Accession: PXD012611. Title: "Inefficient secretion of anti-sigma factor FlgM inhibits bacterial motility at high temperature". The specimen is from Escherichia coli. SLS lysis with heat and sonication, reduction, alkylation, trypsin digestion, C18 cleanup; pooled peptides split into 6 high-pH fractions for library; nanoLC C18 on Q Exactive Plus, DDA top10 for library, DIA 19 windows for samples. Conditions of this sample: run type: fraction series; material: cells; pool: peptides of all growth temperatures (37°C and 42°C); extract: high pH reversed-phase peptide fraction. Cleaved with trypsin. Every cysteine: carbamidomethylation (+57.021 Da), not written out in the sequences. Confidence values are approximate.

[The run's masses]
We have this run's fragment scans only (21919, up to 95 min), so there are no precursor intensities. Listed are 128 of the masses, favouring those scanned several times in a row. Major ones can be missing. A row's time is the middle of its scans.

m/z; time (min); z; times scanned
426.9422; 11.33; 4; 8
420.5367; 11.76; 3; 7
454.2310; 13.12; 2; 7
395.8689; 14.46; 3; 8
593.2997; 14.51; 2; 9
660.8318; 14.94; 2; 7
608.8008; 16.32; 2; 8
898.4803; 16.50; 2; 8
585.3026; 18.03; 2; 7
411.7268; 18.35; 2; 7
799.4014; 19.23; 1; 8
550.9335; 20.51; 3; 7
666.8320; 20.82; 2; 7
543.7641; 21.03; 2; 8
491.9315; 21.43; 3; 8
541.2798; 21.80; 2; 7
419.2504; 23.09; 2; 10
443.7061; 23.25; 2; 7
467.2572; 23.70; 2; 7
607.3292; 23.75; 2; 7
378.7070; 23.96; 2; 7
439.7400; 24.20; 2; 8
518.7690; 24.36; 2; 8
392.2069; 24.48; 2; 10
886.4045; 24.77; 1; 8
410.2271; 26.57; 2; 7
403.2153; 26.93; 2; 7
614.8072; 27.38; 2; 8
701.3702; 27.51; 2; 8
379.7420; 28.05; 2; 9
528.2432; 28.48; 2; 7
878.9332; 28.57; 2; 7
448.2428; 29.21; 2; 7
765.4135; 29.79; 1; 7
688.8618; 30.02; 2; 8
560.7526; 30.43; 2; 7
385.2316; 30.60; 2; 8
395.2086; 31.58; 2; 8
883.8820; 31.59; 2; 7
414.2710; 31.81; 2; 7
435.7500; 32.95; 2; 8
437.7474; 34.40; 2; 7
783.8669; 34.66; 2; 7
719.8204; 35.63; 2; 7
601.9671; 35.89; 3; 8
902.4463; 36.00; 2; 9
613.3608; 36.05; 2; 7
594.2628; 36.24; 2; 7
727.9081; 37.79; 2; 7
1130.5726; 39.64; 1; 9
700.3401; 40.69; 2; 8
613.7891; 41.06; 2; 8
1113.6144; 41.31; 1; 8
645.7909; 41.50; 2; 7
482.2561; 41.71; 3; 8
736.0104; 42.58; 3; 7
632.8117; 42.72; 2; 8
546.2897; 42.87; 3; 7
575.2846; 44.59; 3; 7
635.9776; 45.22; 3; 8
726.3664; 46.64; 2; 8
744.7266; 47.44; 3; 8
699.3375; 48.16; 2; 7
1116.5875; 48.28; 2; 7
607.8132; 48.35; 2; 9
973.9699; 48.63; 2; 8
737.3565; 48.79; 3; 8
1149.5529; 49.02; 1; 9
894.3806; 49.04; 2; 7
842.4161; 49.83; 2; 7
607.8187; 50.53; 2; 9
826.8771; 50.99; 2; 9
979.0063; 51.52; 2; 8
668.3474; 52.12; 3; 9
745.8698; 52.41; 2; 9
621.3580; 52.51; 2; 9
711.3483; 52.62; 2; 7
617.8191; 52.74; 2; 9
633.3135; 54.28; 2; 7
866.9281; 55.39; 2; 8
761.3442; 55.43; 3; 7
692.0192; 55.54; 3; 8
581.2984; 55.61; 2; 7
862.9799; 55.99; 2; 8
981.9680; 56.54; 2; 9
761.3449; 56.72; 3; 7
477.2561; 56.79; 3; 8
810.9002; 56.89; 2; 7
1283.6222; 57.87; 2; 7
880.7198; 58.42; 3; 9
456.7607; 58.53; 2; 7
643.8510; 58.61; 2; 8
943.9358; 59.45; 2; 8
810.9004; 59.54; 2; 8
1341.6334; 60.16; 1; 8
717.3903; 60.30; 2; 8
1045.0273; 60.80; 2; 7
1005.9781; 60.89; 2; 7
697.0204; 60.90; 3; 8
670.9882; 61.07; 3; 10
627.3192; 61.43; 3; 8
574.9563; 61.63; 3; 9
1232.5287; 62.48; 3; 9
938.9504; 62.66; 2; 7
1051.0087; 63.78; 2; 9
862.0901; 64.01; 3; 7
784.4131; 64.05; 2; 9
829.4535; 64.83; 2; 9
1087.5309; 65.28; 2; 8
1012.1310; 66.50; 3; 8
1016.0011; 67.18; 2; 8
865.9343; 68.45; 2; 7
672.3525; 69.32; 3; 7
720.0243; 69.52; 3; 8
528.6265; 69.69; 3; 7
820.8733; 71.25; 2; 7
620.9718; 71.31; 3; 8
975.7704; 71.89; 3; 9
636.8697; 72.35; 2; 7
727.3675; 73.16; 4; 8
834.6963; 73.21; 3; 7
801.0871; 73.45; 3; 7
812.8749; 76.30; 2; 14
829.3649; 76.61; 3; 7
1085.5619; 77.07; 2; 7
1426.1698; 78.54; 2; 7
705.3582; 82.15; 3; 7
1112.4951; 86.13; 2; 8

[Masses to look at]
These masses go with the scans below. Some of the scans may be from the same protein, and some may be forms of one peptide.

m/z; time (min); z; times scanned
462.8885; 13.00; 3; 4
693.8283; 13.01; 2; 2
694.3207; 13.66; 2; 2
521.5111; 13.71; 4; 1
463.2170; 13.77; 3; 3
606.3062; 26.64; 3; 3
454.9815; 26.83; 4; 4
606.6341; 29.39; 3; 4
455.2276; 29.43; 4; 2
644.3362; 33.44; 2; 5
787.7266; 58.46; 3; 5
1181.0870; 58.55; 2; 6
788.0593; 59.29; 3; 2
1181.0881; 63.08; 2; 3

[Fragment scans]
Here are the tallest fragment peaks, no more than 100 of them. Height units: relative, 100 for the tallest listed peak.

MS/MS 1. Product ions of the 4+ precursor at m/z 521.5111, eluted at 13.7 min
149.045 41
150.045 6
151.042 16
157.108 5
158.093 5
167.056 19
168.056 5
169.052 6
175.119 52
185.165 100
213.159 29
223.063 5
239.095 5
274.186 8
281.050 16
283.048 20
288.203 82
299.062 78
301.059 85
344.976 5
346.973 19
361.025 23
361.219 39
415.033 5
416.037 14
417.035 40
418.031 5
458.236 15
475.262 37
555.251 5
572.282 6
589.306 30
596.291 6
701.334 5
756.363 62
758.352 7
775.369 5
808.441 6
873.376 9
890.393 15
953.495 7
Fragment matches:
- 175.119: y1 +R
- 274.186: y2 +V
- 361.219: y3 +S
- 475.262: y4 +N
- 589.306: y5 +N
- 775.369: y7 +GE
- 890.393: y8 +N(deam)
- 213.159: b2 +IV
- 808.441: b8
- 157.108: y1-H2O
- 158.093: y1-NH3
- 458.236: y4-NH3
- 572.282: y5-NH3
- 873.376: y8-NH3
- 185.165: a2
Ranked matches: {"IVAGSRSHQTGVN(deam)GENNSVR": "90%"}

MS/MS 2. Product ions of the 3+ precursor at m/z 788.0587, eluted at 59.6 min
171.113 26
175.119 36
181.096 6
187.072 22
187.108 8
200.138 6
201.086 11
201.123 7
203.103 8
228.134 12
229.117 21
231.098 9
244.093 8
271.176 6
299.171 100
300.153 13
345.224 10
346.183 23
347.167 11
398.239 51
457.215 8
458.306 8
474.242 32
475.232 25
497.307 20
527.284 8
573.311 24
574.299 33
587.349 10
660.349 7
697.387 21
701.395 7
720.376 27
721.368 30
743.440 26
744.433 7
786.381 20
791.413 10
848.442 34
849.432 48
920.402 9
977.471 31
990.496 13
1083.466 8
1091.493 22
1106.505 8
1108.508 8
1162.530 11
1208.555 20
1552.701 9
Fragment matches:
- 175.119: y1 +R
- 346.183: y3 +GN
- 474.242: y4 +Q
- 573.311: y5 +V
- 720.376: y6 +F
- 791.413: y7 +A
- 848.442: y8 +G
- 977.471: y9 +E
- 171.113: b2 +GI
- 299.171: b3 +Q
- 398.239: b4 +V
- 497.307: b5 +V
- 697.387: b7 +EA
- 457.215: y4-NH3
- 271.176: a3
- 187.072: int EG
- 200.138: int QV-CO
- 201.086: int EA
- 201.123: int VE-CO
- 203.103: int TT
- 228.134: int QV
- 229.117: int VE
- 231.098: int TE
- 244.093: int N(deam)GA
- 300.153: int VEA
Ranked matches: {"GIQVVEAIN(deam)GATTEEGAFVQGNR as its M+1 isotope": "90%"}

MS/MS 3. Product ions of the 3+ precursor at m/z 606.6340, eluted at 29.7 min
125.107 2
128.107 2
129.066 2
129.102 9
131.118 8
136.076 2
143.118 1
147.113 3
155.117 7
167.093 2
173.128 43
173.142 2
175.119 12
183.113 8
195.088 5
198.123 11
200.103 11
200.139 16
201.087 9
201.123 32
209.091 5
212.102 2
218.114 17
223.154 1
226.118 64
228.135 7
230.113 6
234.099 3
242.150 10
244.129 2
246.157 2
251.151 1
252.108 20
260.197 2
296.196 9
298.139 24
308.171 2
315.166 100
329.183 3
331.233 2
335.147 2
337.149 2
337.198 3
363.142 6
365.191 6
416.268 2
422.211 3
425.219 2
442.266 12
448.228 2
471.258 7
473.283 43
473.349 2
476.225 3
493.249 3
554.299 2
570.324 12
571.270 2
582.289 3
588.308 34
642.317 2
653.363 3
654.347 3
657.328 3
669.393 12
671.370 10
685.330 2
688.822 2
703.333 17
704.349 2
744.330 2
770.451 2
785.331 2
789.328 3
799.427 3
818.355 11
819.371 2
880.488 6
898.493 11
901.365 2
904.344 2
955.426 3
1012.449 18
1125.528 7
Fragment matches:
- 175.119: y1 +R
- 246.157: y2 +A
- 416.268: y4 +GI
- 473.283: y5 +G
- 588.308: y6 +N(deam)
- 703.333: y7 +N(deam)
- 818.355: y8 +D
- 955.426: y9 +H
- 1012.449: y10 +G
- 1125.528: y11 +L
- 688.822: y14^2 +GGH
- 201.123: b2 +LS
- 442.266: b4 +IQ
- 744.330: y15-NH3^2
- 183.113: b2-H2O
- 296.196: b3-H2O
- 173.128: a2
- 228.135: int GGI
- 242.150: int GIA
- 252.108: int GGH
- 308.171: int GHL
- 329.183: int SIQ
- 365.191: int GGHL
Ranked matches: {"LSIQGGHLGHDN(deam)N(deam)GGIAR": "99%"}

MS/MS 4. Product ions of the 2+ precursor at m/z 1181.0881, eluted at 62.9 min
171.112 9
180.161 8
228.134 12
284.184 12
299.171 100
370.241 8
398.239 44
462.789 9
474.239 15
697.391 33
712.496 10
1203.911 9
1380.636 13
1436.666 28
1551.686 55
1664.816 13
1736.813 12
Fragment matches:
- 474.239: y4
- 1436.666: y14
- 1551.686: y15 +N(deam)
- 1664.816: y16 +I
- 171.112: b2 +GI
- 299.171: b3 +Q
- 398.239: b4 +V
- 697.391: b7 +VEA
- 370.241: a4
- 228.134: int QV
Ranked matches: {"GIQVVEAIN(deam)GATTEEGAFVQGNR": "40%"}

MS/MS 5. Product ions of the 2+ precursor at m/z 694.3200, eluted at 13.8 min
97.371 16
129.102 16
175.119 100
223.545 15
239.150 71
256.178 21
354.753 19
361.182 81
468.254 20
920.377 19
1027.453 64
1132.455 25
Fragment matches:
- 175.119: y1 +R
- 361.182: y3 +AD
- 920.377: y8
- 1132.455: y10 +PD
- 256.178: b2 +VR
- 468.254: b4 +PD
- 1027.453: b9
- 239.150: b2-NH3
Ranked matches: {"VRPDMAQNN(deam)ADR": "65%"}

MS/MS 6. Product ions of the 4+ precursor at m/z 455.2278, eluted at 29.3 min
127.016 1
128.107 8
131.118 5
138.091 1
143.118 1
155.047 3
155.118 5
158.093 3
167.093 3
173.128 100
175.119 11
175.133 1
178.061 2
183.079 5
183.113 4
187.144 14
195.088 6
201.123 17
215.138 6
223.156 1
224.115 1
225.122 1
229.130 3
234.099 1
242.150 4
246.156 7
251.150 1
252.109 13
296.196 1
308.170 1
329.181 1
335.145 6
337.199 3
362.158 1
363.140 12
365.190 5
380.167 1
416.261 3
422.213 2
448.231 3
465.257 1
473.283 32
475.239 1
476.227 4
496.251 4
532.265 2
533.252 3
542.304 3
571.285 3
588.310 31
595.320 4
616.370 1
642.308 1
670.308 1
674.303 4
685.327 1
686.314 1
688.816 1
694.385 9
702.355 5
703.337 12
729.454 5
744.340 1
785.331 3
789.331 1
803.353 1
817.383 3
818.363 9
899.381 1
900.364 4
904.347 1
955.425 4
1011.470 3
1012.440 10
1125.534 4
Same neutral mass as scan 3, at another charge and at about the same time. Shared peaks include that scan's y5, y6, y7, y8, y9, y10, y11 and y14^2.
Fragment matches:
- 175.119: y1 +R
- 246.156: y2 +A
- 416.261: y4 +GI
- 473.283: y5 +G
- 588.310: y6 +N(deam)
- 703.337: y7 +N(deam)
- 818.363: y8 +D
- 955.425: y9 +H
- 1012.440: y10 +G
- 1125.534: y11 +L
- 688.816: y14^2 +GGH
- 201.123: b2 +LS
- 158.093: y1-NH3
- 229.130: y2-NH3
- 571.285: y6-NH3
- 686.314: y7-NH3
- 744.340: y15-NH3^2
- 183.113: b2-H2O
- 296.196: b3-H2O
- 173.128: a2
- 167.093: int GH-CO
- 195.088: int GH
- 223.156: int HL-CO
- 242.150: int IQ
- 251.150: int HL
- 252.109: int GGH
- 308.170: int GHL
- 329.181: int SIQ
- 365.190: int GGHL
- 380.167: int QGGH
Ranked matches: {"LSIQGGHLGHDN(deam)N(deam)GGIAR": "98%"}

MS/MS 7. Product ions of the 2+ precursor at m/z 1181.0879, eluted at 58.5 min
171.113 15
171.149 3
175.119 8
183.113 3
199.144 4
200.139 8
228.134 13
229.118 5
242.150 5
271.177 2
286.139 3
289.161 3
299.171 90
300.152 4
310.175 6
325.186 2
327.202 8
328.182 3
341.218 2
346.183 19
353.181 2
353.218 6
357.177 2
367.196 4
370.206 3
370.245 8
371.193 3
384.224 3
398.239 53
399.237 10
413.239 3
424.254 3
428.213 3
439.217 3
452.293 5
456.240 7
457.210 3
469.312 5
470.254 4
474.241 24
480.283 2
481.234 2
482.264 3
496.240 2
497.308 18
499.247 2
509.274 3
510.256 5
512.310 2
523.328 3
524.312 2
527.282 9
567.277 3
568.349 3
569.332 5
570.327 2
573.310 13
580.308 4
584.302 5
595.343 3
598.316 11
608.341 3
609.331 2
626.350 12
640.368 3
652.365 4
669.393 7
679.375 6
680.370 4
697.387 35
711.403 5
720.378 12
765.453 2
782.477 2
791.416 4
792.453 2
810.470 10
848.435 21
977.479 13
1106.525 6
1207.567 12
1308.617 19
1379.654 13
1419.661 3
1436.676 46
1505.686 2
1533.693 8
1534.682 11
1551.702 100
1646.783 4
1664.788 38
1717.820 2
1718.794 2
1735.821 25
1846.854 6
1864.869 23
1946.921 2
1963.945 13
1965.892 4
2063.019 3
Fragment matches:
- 175.119: y1 +R
- 289.161: y2 +N
- 346.183: y3 +G
- 474.241: y4 +Q
- 573.310: y5 +V
- 720.378: y6 +F
- 791.416: y7 +A
- 848.435: y8 +G
- 977.479: y9 +E
- 1106.525: y10 +E
- 1207.567: y11 +T
- 1308.617: y12 +T
- 1379.654: y13 +A
- 1436.676: y14 +G
- 1551.702: y15 +N(deam)
- 1664.788: y16 +I
- 1735.821: y17 +A
- 1864.869: y18 +E
- 1963.945: y19 +V
- 2063.019: y20 +V
- 171.113: b2 +GI
- 299.171: b3 +Q
- 398.239: b4 +V
- 497.308: b5 +V
- 626.350: b6 +E
- 697.387: b7 +A
- 810.470: b8 +I
- 457.210: y4-NH3
- 1419.661: y14-NH3
- 1533.693: y15-H2O
- 1534.682: y15-NH3
- 1646.783: y16-H2O
- 1717.820: y17-H2O
- 1718.794: y17-NH3
- 1846.854: y18-H2O
- 1946.921: y19-NH3
- 480.283: b5-NH3
- 608.341: b6-H2O
- 679.375: b7-H2O
- 792.453: b8-H2O
- 271.177: a3
- 370.245: a4
- 469.312: a5
- 669.393: a7
- 782.477: a8
- 171.149: int VV-CO
- 199.144: int VV
- 200.139: int QV-CO
- 228.134: int QV
- 229.118: int VE
- 242.150: int IQ
- 286.139: int IN(deam)G
- 327.202: int QVV
- 341.218: int IQV
- 357.177: int AIN(deam)G
- 413.239: int VEAI
Ranked matches: {"GIQVVEAIN(deam)GATTEEGAFVQGNR": "99%"}

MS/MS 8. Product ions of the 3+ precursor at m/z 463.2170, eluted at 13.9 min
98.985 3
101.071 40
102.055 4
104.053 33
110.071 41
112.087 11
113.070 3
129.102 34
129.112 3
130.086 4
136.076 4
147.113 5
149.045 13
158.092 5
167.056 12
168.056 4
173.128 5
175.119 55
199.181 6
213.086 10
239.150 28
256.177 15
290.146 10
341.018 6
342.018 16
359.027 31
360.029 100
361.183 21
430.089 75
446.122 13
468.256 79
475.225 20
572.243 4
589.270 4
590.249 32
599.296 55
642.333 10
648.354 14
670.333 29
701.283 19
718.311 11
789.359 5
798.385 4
Fragment matches:
- 175.119: y1 +R
- 290.146: y2 +D
- 361.183: y3 +A
- 475.225: y4 +N
- 590.249: y5 +N(deam)
- 718.311: y6 +Q
- 256.177: b2 +VR
- 468.256: b4 +PD
- 599.296: b5 +M
- 670.333: b6 +A
- 798.385: b7 +Q
- 158.092: y1-NH3
- 572.243: y5-H2O
- 701.283: y6-NH3
- 239.150: b2-NH3
- 213.086: int PD
- 101.071: Q immonium
- 104.053: M immonium
- 112.087: R-NH3 immonium
- 129.112: R immonium
Ranked matches: {"VRPDMAQN(deam)NADR": "95%"}

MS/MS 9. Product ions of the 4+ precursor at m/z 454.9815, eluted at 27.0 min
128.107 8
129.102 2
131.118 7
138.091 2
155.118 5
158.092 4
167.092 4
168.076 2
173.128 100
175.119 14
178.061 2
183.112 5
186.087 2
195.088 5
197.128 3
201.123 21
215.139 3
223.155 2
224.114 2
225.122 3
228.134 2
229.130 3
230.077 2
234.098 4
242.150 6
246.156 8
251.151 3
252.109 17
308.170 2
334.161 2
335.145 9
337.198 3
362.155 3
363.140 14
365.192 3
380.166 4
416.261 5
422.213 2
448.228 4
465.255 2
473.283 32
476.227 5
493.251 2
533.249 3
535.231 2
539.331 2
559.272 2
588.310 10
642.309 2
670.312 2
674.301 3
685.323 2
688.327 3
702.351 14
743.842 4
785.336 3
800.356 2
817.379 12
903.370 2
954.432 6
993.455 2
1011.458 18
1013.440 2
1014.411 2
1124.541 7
Relative to scan 3, this peptide measures about 0.98 Da lighter. Recurring here: that scan's b2, y1, y2, y4, y5 and y6. Shifted by that mass: that scan's y7 to 702.351, y8 to 817.379, y9 to 954.432, y10 to 1011.458, y11 to 1124.541.
Fragment matches:
- 175.119: y1 +R
- 246.156: y2 +A
- 416.261: y4 +GI
- 473.283: y5 +G
- 588.310: y6 +N(deam)
- 702.351: y7 +N
- 817.379: y8 +D
- 954.432: y9 +H
- 1011.458: y10 +G
- 1124.541: y11 +L
- 688.327: y14^2 +GGH
- 201.123: b2 +LS
- 158.092: y1-NH3
- 229.130: y2-NH3
- 685.323: y7-NH3
- 800.356: y8-NH3
- 993.455: y10-H2O
- 743.842: y15-NH3^2
- 183.112: b2-H2O
- 173.128: a2
- 167.092: int GH-CO
- 186.087: int QG
- 195.088: int GH
- 223.155: int HL-CO
- 228.134: int GGI
- 230.077: int DN
- 242.150: int IQ
- 251.151: int HL
- 252.109: int GGH
- 308.170: int GHL
- 365.192: int GGHL
- 380.166: int QGGH
Ranked matches: {"LSIQGGHLGHDNN(deam)GGIAR": "99%"}

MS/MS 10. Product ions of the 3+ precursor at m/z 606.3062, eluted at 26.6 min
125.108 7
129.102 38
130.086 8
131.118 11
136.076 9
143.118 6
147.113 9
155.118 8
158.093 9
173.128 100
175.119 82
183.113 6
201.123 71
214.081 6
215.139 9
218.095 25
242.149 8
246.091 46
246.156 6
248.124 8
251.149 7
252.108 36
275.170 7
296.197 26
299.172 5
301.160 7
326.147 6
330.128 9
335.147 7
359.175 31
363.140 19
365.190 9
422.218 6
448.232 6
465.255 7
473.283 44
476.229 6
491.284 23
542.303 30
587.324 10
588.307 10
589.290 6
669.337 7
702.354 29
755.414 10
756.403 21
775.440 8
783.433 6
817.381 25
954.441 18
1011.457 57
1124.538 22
Same neutral mass as scan 9, at another charge and at about the same time. Recurring here: that scan's y2, y5, y6, y7, y8, y9, y10 and y11.
Fragment matches:
- 175.119: y1 +R
- 246.156: y2 +A
- 473.283: y5 +GGI
- 588.307: y6 +N(deam)
- 702.354: y7 +N
- 817.381: y8 +D
- 954.441: y9 +H
- 1011.457: y10 +G
- 1124.538: y11 +L
- 201.123: b2 +LS
- 158.093: y1-NH3
- 183.113: b2-H2O
- 296.197: b3-H2O
- 173.128: a2
- 242.149: int IQ
- 251.149: int HL
- 252.108: int GGH
- 299.172: int IQG
- 365.190: int GGHL
Ranked matches: {"LSIQGGHLGHDNN(deam)GGIAR": "95%"}

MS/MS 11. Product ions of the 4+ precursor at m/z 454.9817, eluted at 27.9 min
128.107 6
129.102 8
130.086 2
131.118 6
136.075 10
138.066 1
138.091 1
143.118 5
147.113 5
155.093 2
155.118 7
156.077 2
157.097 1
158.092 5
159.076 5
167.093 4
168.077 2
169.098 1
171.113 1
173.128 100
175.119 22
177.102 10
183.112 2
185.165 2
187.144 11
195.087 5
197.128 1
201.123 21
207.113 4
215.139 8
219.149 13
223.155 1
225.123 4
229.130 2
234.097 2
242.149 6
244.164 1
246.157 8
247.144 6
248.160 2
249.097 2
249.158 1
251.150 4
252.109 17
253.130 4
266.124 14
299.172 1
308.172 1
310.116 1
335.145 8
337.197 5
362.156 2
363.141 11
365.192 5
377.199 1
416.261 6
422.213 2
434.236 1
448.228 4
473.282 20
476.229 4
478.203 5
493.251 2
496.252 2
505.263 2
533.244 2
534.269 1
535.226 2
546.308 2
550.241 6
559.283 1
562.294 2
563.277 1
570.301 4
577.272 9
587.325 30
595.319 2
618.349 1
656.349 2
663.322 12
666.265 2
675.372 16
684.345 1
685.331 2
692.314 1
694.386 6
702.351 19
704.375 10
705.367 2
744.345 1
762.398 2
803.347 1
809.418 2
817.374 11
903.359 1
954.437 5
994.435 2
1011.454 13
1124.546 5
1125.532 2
The same precursor as scan 9. A modification may sit on another residue here, which would move the fragments between the two sites. The peaks in common include that scan's y2, y4, y5, y7, y8, y9, y10 and y11.
Fragment matches:
- 175.119: y1 +R
- 246.157: y2 +A
- 416.261: y4 +GI
- 473.282: y5 +G
- 587.325: y6 +N
- 702.351: y7 +N(deam)
- 817.374: y8 +D
- 954.437: y9 +H
- 1011.454: y10 +G
- 1124.546: y11 +L
- 201.123: b2 +LS
- 158.092: y1-NH3
- 229.130: y2-NH3
- 570.301: y6-NH3
- 685.331: y7-NH3
- 994.435: y10-NH3
- 183.112: b2-H2O
- 173.128: a2
- 143.118: int LG-CO
- 167.093: int GH-CO
- 171.113: int LG
- 195.087: int GH
- 223.155: int HL-CO
- 242.149: int IQ
- 251.150: int HL
- 252.109: int GGH
- 299.172: int IQG
- 308.172: int GHL
- 310.116: int GHD
- 365.192: int GGHL
Ranked matches: {"LSIQGGHLGHDN(deam)NGGIAR": "95%", "LSIQGGHLGHDNN(deam)GGIAR": "5%"}
The doubt is over which residue is modified.

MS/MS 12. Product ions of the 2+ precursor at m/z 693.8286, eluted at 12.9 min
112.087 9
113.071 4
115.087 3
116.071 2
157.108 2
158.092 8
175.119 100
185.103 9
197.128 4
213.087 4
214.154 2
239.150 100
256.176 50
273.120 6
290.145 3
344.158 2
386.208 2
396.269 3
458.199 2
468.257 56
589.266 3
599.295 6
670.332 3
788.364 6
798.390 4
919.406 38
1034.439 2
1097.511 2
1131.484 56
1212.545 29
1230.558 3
Against scan 8, this peptide measures about 0.99 Da lighter. Shared peaks include scan 8's b2, b4, b5, b6, b7, y1 and y2. Moved by the same mass: that scan's y5 to 589.266.
Fragment matches:
- 175.119: y1 +R
- 290.145: y2 +D
- 589.266: y5 +NNA
- 788.364: y7 +AQ
- 919.406: y8 +M
- 1034.439: y9 +D
- 1131.484: y10 +P
- 256.176: b2 +VR
- 468.257: b4 +PD
- 599.295: b5 +M
- 670.332: b6 +A
- 798.390: b7 +Q
- 1097.511: b10 +NNA
- 1212.545: b11 +D
- 157.108: y1-H2O
- 158.092: y1-NH3
- 273.120: y2-NH3
- 344.158: y3-NH3
- 458.199: y4-NH3
- 239.150: b2-NH3
- 213.087: int PD
- 112.087: R-NH3 immonium
Ranked matches: {"VRPDMAQNNADR": "99%"}

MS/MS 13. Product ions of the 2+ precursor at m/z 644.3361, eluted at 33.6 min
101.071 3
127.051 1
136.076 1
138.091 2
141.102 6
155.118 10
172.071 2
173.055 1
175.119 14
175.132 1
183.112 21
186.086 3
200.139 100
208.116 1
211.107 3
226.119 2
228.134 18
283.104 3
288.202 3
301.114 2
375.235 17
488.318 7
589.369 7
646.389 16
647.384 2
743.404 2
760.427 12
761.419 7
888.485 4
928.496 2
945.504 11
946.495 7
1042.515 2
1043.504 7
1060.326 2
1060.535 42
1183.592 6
Fragment matches:
- 175.119: y1 +R
- 288.202: y2 +L
- 375.235: y3 +S
- 488.318: y4 +I
- 589.369: y5 +T
- 646.389: y6 +G
- 760.427: y7 +N
- 888.485: y8 +Q
- 945.504: y9 +G
- 1060.535: y10 +N(deam)
- 228.134: b2 +NL
- 743.404: y7-NH3
- 1043.504: y10-NH3
- 211.107: b2-NH3
- 200.139: a2
- 172.071: int NG
- 173.055: int N(deam)G
- 186.086: int GQ
- 301.114: int N(deam)GQ
- 101.071: Q immonium
Ranked matches: {"NLN(deam)GQNGTISLR": "40%"}

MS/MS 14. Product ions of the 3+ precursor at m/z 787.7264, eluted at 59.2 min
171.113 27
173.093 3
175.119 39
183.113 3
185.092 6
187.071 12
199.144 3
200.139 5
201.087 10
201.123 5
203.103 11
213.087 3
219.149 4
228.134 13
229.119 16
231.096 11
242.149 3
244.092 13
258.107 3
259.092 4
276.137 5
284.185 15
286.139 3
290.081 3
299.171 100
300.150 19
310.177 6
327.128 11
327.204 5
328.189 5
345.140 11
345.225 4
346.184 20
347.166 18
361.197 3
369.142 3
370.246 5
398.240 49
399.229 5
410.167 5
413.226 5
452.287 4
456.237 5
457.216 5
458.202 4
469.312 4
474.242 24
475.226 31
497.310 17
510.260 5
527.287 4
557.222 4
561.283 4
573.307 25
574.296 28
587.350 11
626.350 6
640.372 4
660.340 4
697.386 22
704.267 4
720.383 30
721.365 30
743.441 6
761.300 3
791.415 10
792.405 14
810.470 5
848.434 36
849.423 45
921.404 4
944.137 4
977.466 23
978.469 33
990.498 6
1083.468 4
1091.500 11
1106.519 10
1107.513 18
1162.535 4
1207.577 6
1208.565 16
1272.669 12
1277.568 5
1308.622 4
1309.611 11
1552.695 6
Same neutral mass as scan 7, at another charge. A modification may sit on another residue here, which would move the fragments between the two sites. Shared peaks include that scan's b2, b3, b4, b5, b6, b7, b8 and y1.
Fragment matches:
- 175.119: y1 +R
- 347.166: y3 +GN(deam)
- 475.226: y4 +Q
- 574.296: y5 +V
- 721.365: y6 +F
- 792.405: y7 +A
- 849.423: y8 +G
- 978.469: y9 +E
- 1107.513: y10 +E
- 1208.565: y11 +T
- 1309.611: y12 +T
- 171.113: b2 +GI
- 299.171: b3 +Q
- 398.240: b4 +V
- 497.310: b5 +V
- 626.350: b6 +E
- 697.386: b7 +A
- 810.470: b8 +I
- 457.216: y4-H2O
- 458.202: y4-NH3
- 370.246: a4
- 469.312: a5
- 173.093: int AT
- 185.092: int TT-H2O
- 187.071: int EG
- 199.144: int VV
- 200.139: int QV-CO
- 201.087: int EA
- 201.123: int VE-CO
- 203.103: int TT
- 213.087: int TE-H2O
- 228.134: int QV
- 229.119: int VE
- 231.096: int TE
- 242.149: int IQ
- 258.107: int EGA
- 259.092: int EE
- 276.137: int GAF
- 310.177: int VVE-H2O
- 327.204: int QVV
- 328.189: int VVE
Ranked matches: {"GIQVVEAINGATTEEGAFVQGN(deam)R": "85%"}

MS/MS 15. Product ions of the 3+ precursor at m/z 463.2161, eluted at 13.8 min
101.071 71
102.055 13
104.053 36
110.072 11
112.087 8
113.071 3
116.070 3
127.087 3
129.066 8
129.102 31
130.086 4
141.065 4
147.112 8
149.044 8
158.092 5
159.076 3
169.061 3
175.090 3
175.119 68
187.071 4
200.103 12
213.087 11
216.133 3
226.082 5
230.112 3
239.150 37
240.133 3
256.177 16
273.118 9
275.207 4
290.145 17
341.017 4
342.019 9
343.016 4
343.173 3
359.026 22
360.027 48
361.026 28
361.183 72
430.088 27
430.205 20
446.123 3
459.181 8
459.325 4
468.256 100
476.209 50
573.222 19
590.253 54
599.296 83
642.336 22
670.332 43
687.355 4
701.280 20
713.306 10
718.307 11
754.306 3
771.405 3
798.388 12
The same precursor as scan 8 and at about the same time. A modification may sit on another residue here, which would move the fragments between the two sites. The peaks in common include that scan's b5, b6, b7, y1, y2, y3, y5 and y6.
Fragment matches:
- 175.119: y1 +R
- 290.145: y2 +D
- 361.183: y3 +A
- 476.209: y4 +N(deam)
- 590.253: y5 +N
- 718.307: y6 +Q
- 256.177: b2 +VR
- 468.256: b4 +PD
- 599.296: b5 +M
- 670.332: b6 +A
- 798.388: b7 +Q
- 158.092: y1-NH3
- 273.118: y2-NH3
- 343.173: y3-H2O
- 459.181: y4-NH3
- 573.222: y5-NH3
- 701.280: y6-NH3
- 239.150: b2-NH3
- 642.336: a6
- 159.076: int N(deam)A-CO
- 187.071: int N(deam)A
- 200.103: int AQ
- 213.087: int PD
- 101.071: Q immonium
- 104.053: M immonium
- 112.087: R-NH3 immonium
Ranked matches: {"VRPDMAQNN(deam)ADR": "99%"}

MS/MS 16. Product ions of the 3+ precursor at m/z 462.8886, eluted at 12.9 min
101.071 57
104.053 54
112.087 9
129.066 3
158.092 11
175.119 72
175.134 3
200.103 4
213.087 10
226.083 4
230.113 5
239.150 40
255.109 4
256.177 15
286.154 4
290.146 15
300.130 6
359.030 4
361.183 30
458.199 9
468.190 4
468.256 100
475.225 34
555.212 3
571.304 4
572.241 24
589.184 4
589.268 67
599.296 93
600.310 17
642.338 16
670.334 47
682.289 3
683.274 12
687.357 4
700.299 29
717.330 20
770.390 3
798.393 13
The same neutral mass as scan 12, in a different charge state and at about the same time. Recurring here: scan 12's b2, b4, b5, b6, b7, y1, y2 and y5.
Fragment matches:
- 175.119: y1 +R
- 290.146: y2 +D
- 361.183: y3 +A
- 475.225: y4 +N
- 589.268: y5 +N
- 717.330: y6 +Q
- 256.177: b2 +VR
- 468.256: b4 +PD
- 599.296: b5 +M
- 670.334: b6 +A
- 798.393: b7 +Q
- 158.092: y1-NH3
- 458.199: y4-NH3
- 572.241: y5-NH3
- 700.299: y6-NH3
- 239.150: b2-NH3
- 571.304: a5
- 642.338: a6
- 200.103: int AQ
- 213.087: int PD
- 300.130: int NNA
- 101.071: Q immonium
- 104.053: M immonium
- 112.087: R-NH3 immonium
Ranked matches: {"VRPDMAQNNADR": "99%"}

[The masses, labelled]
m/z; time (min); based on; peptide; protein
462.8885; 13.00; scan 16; VRPDMAQNNADR; flu
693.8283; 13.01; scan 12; VRPDMAQNNADR; flu
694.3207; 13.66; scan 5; VRPDMAQNN(deam)ADR (uncertain); flu, if the peptide is right
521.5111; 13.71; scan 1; IVAGSRSHQTGVN(deam)GENNSVR; flu
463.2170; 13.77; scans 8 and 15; VRPDMAQNN(deam)ADR; flu
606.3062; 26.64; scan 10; LSIQGGHLGHDNN(deam)GGIAR; flu
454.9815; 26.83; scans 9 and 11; LSIQGGHLGHDNN(deam)GGIAR; flu
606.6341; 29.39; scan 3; LSIQGGHLGHDN(deam)N(deam)GGIAR; flu
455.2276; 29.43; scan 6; LSIQGGHLGHDN(deam)N(deam)GGIAR; flu
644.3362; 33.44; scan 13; NLN(deam)GQNGTISLR (only a guess); flu, if the peptide is right
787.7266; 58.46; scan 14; GIQVVEAINGATTEEGAFVQGN(deam)R; flu
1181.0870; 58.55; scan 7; GIQVVEAIN(deam)GATTEEGAFVQGNR; flu
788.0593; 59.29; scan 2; GIQVVEAIN(deam)GATTEEGAFVQGNR as its M+1 isotope; flu
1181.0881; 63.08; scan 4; GIQVVEAIN(deam)GATTEEGAFVQGNR (only a guess); flu, if the peptide is right

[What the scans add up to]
- Scans 1, 2, 3, 6, 7, 8, 9, 10, 11, 12, 14, 15 and 16: 4 peptides of Antigen 43 (flu, P39180). These scans cover residues 615-626, 658-680 and 726-763 of its 1039 residues. Scans 4, 5 and 13 may belong here too.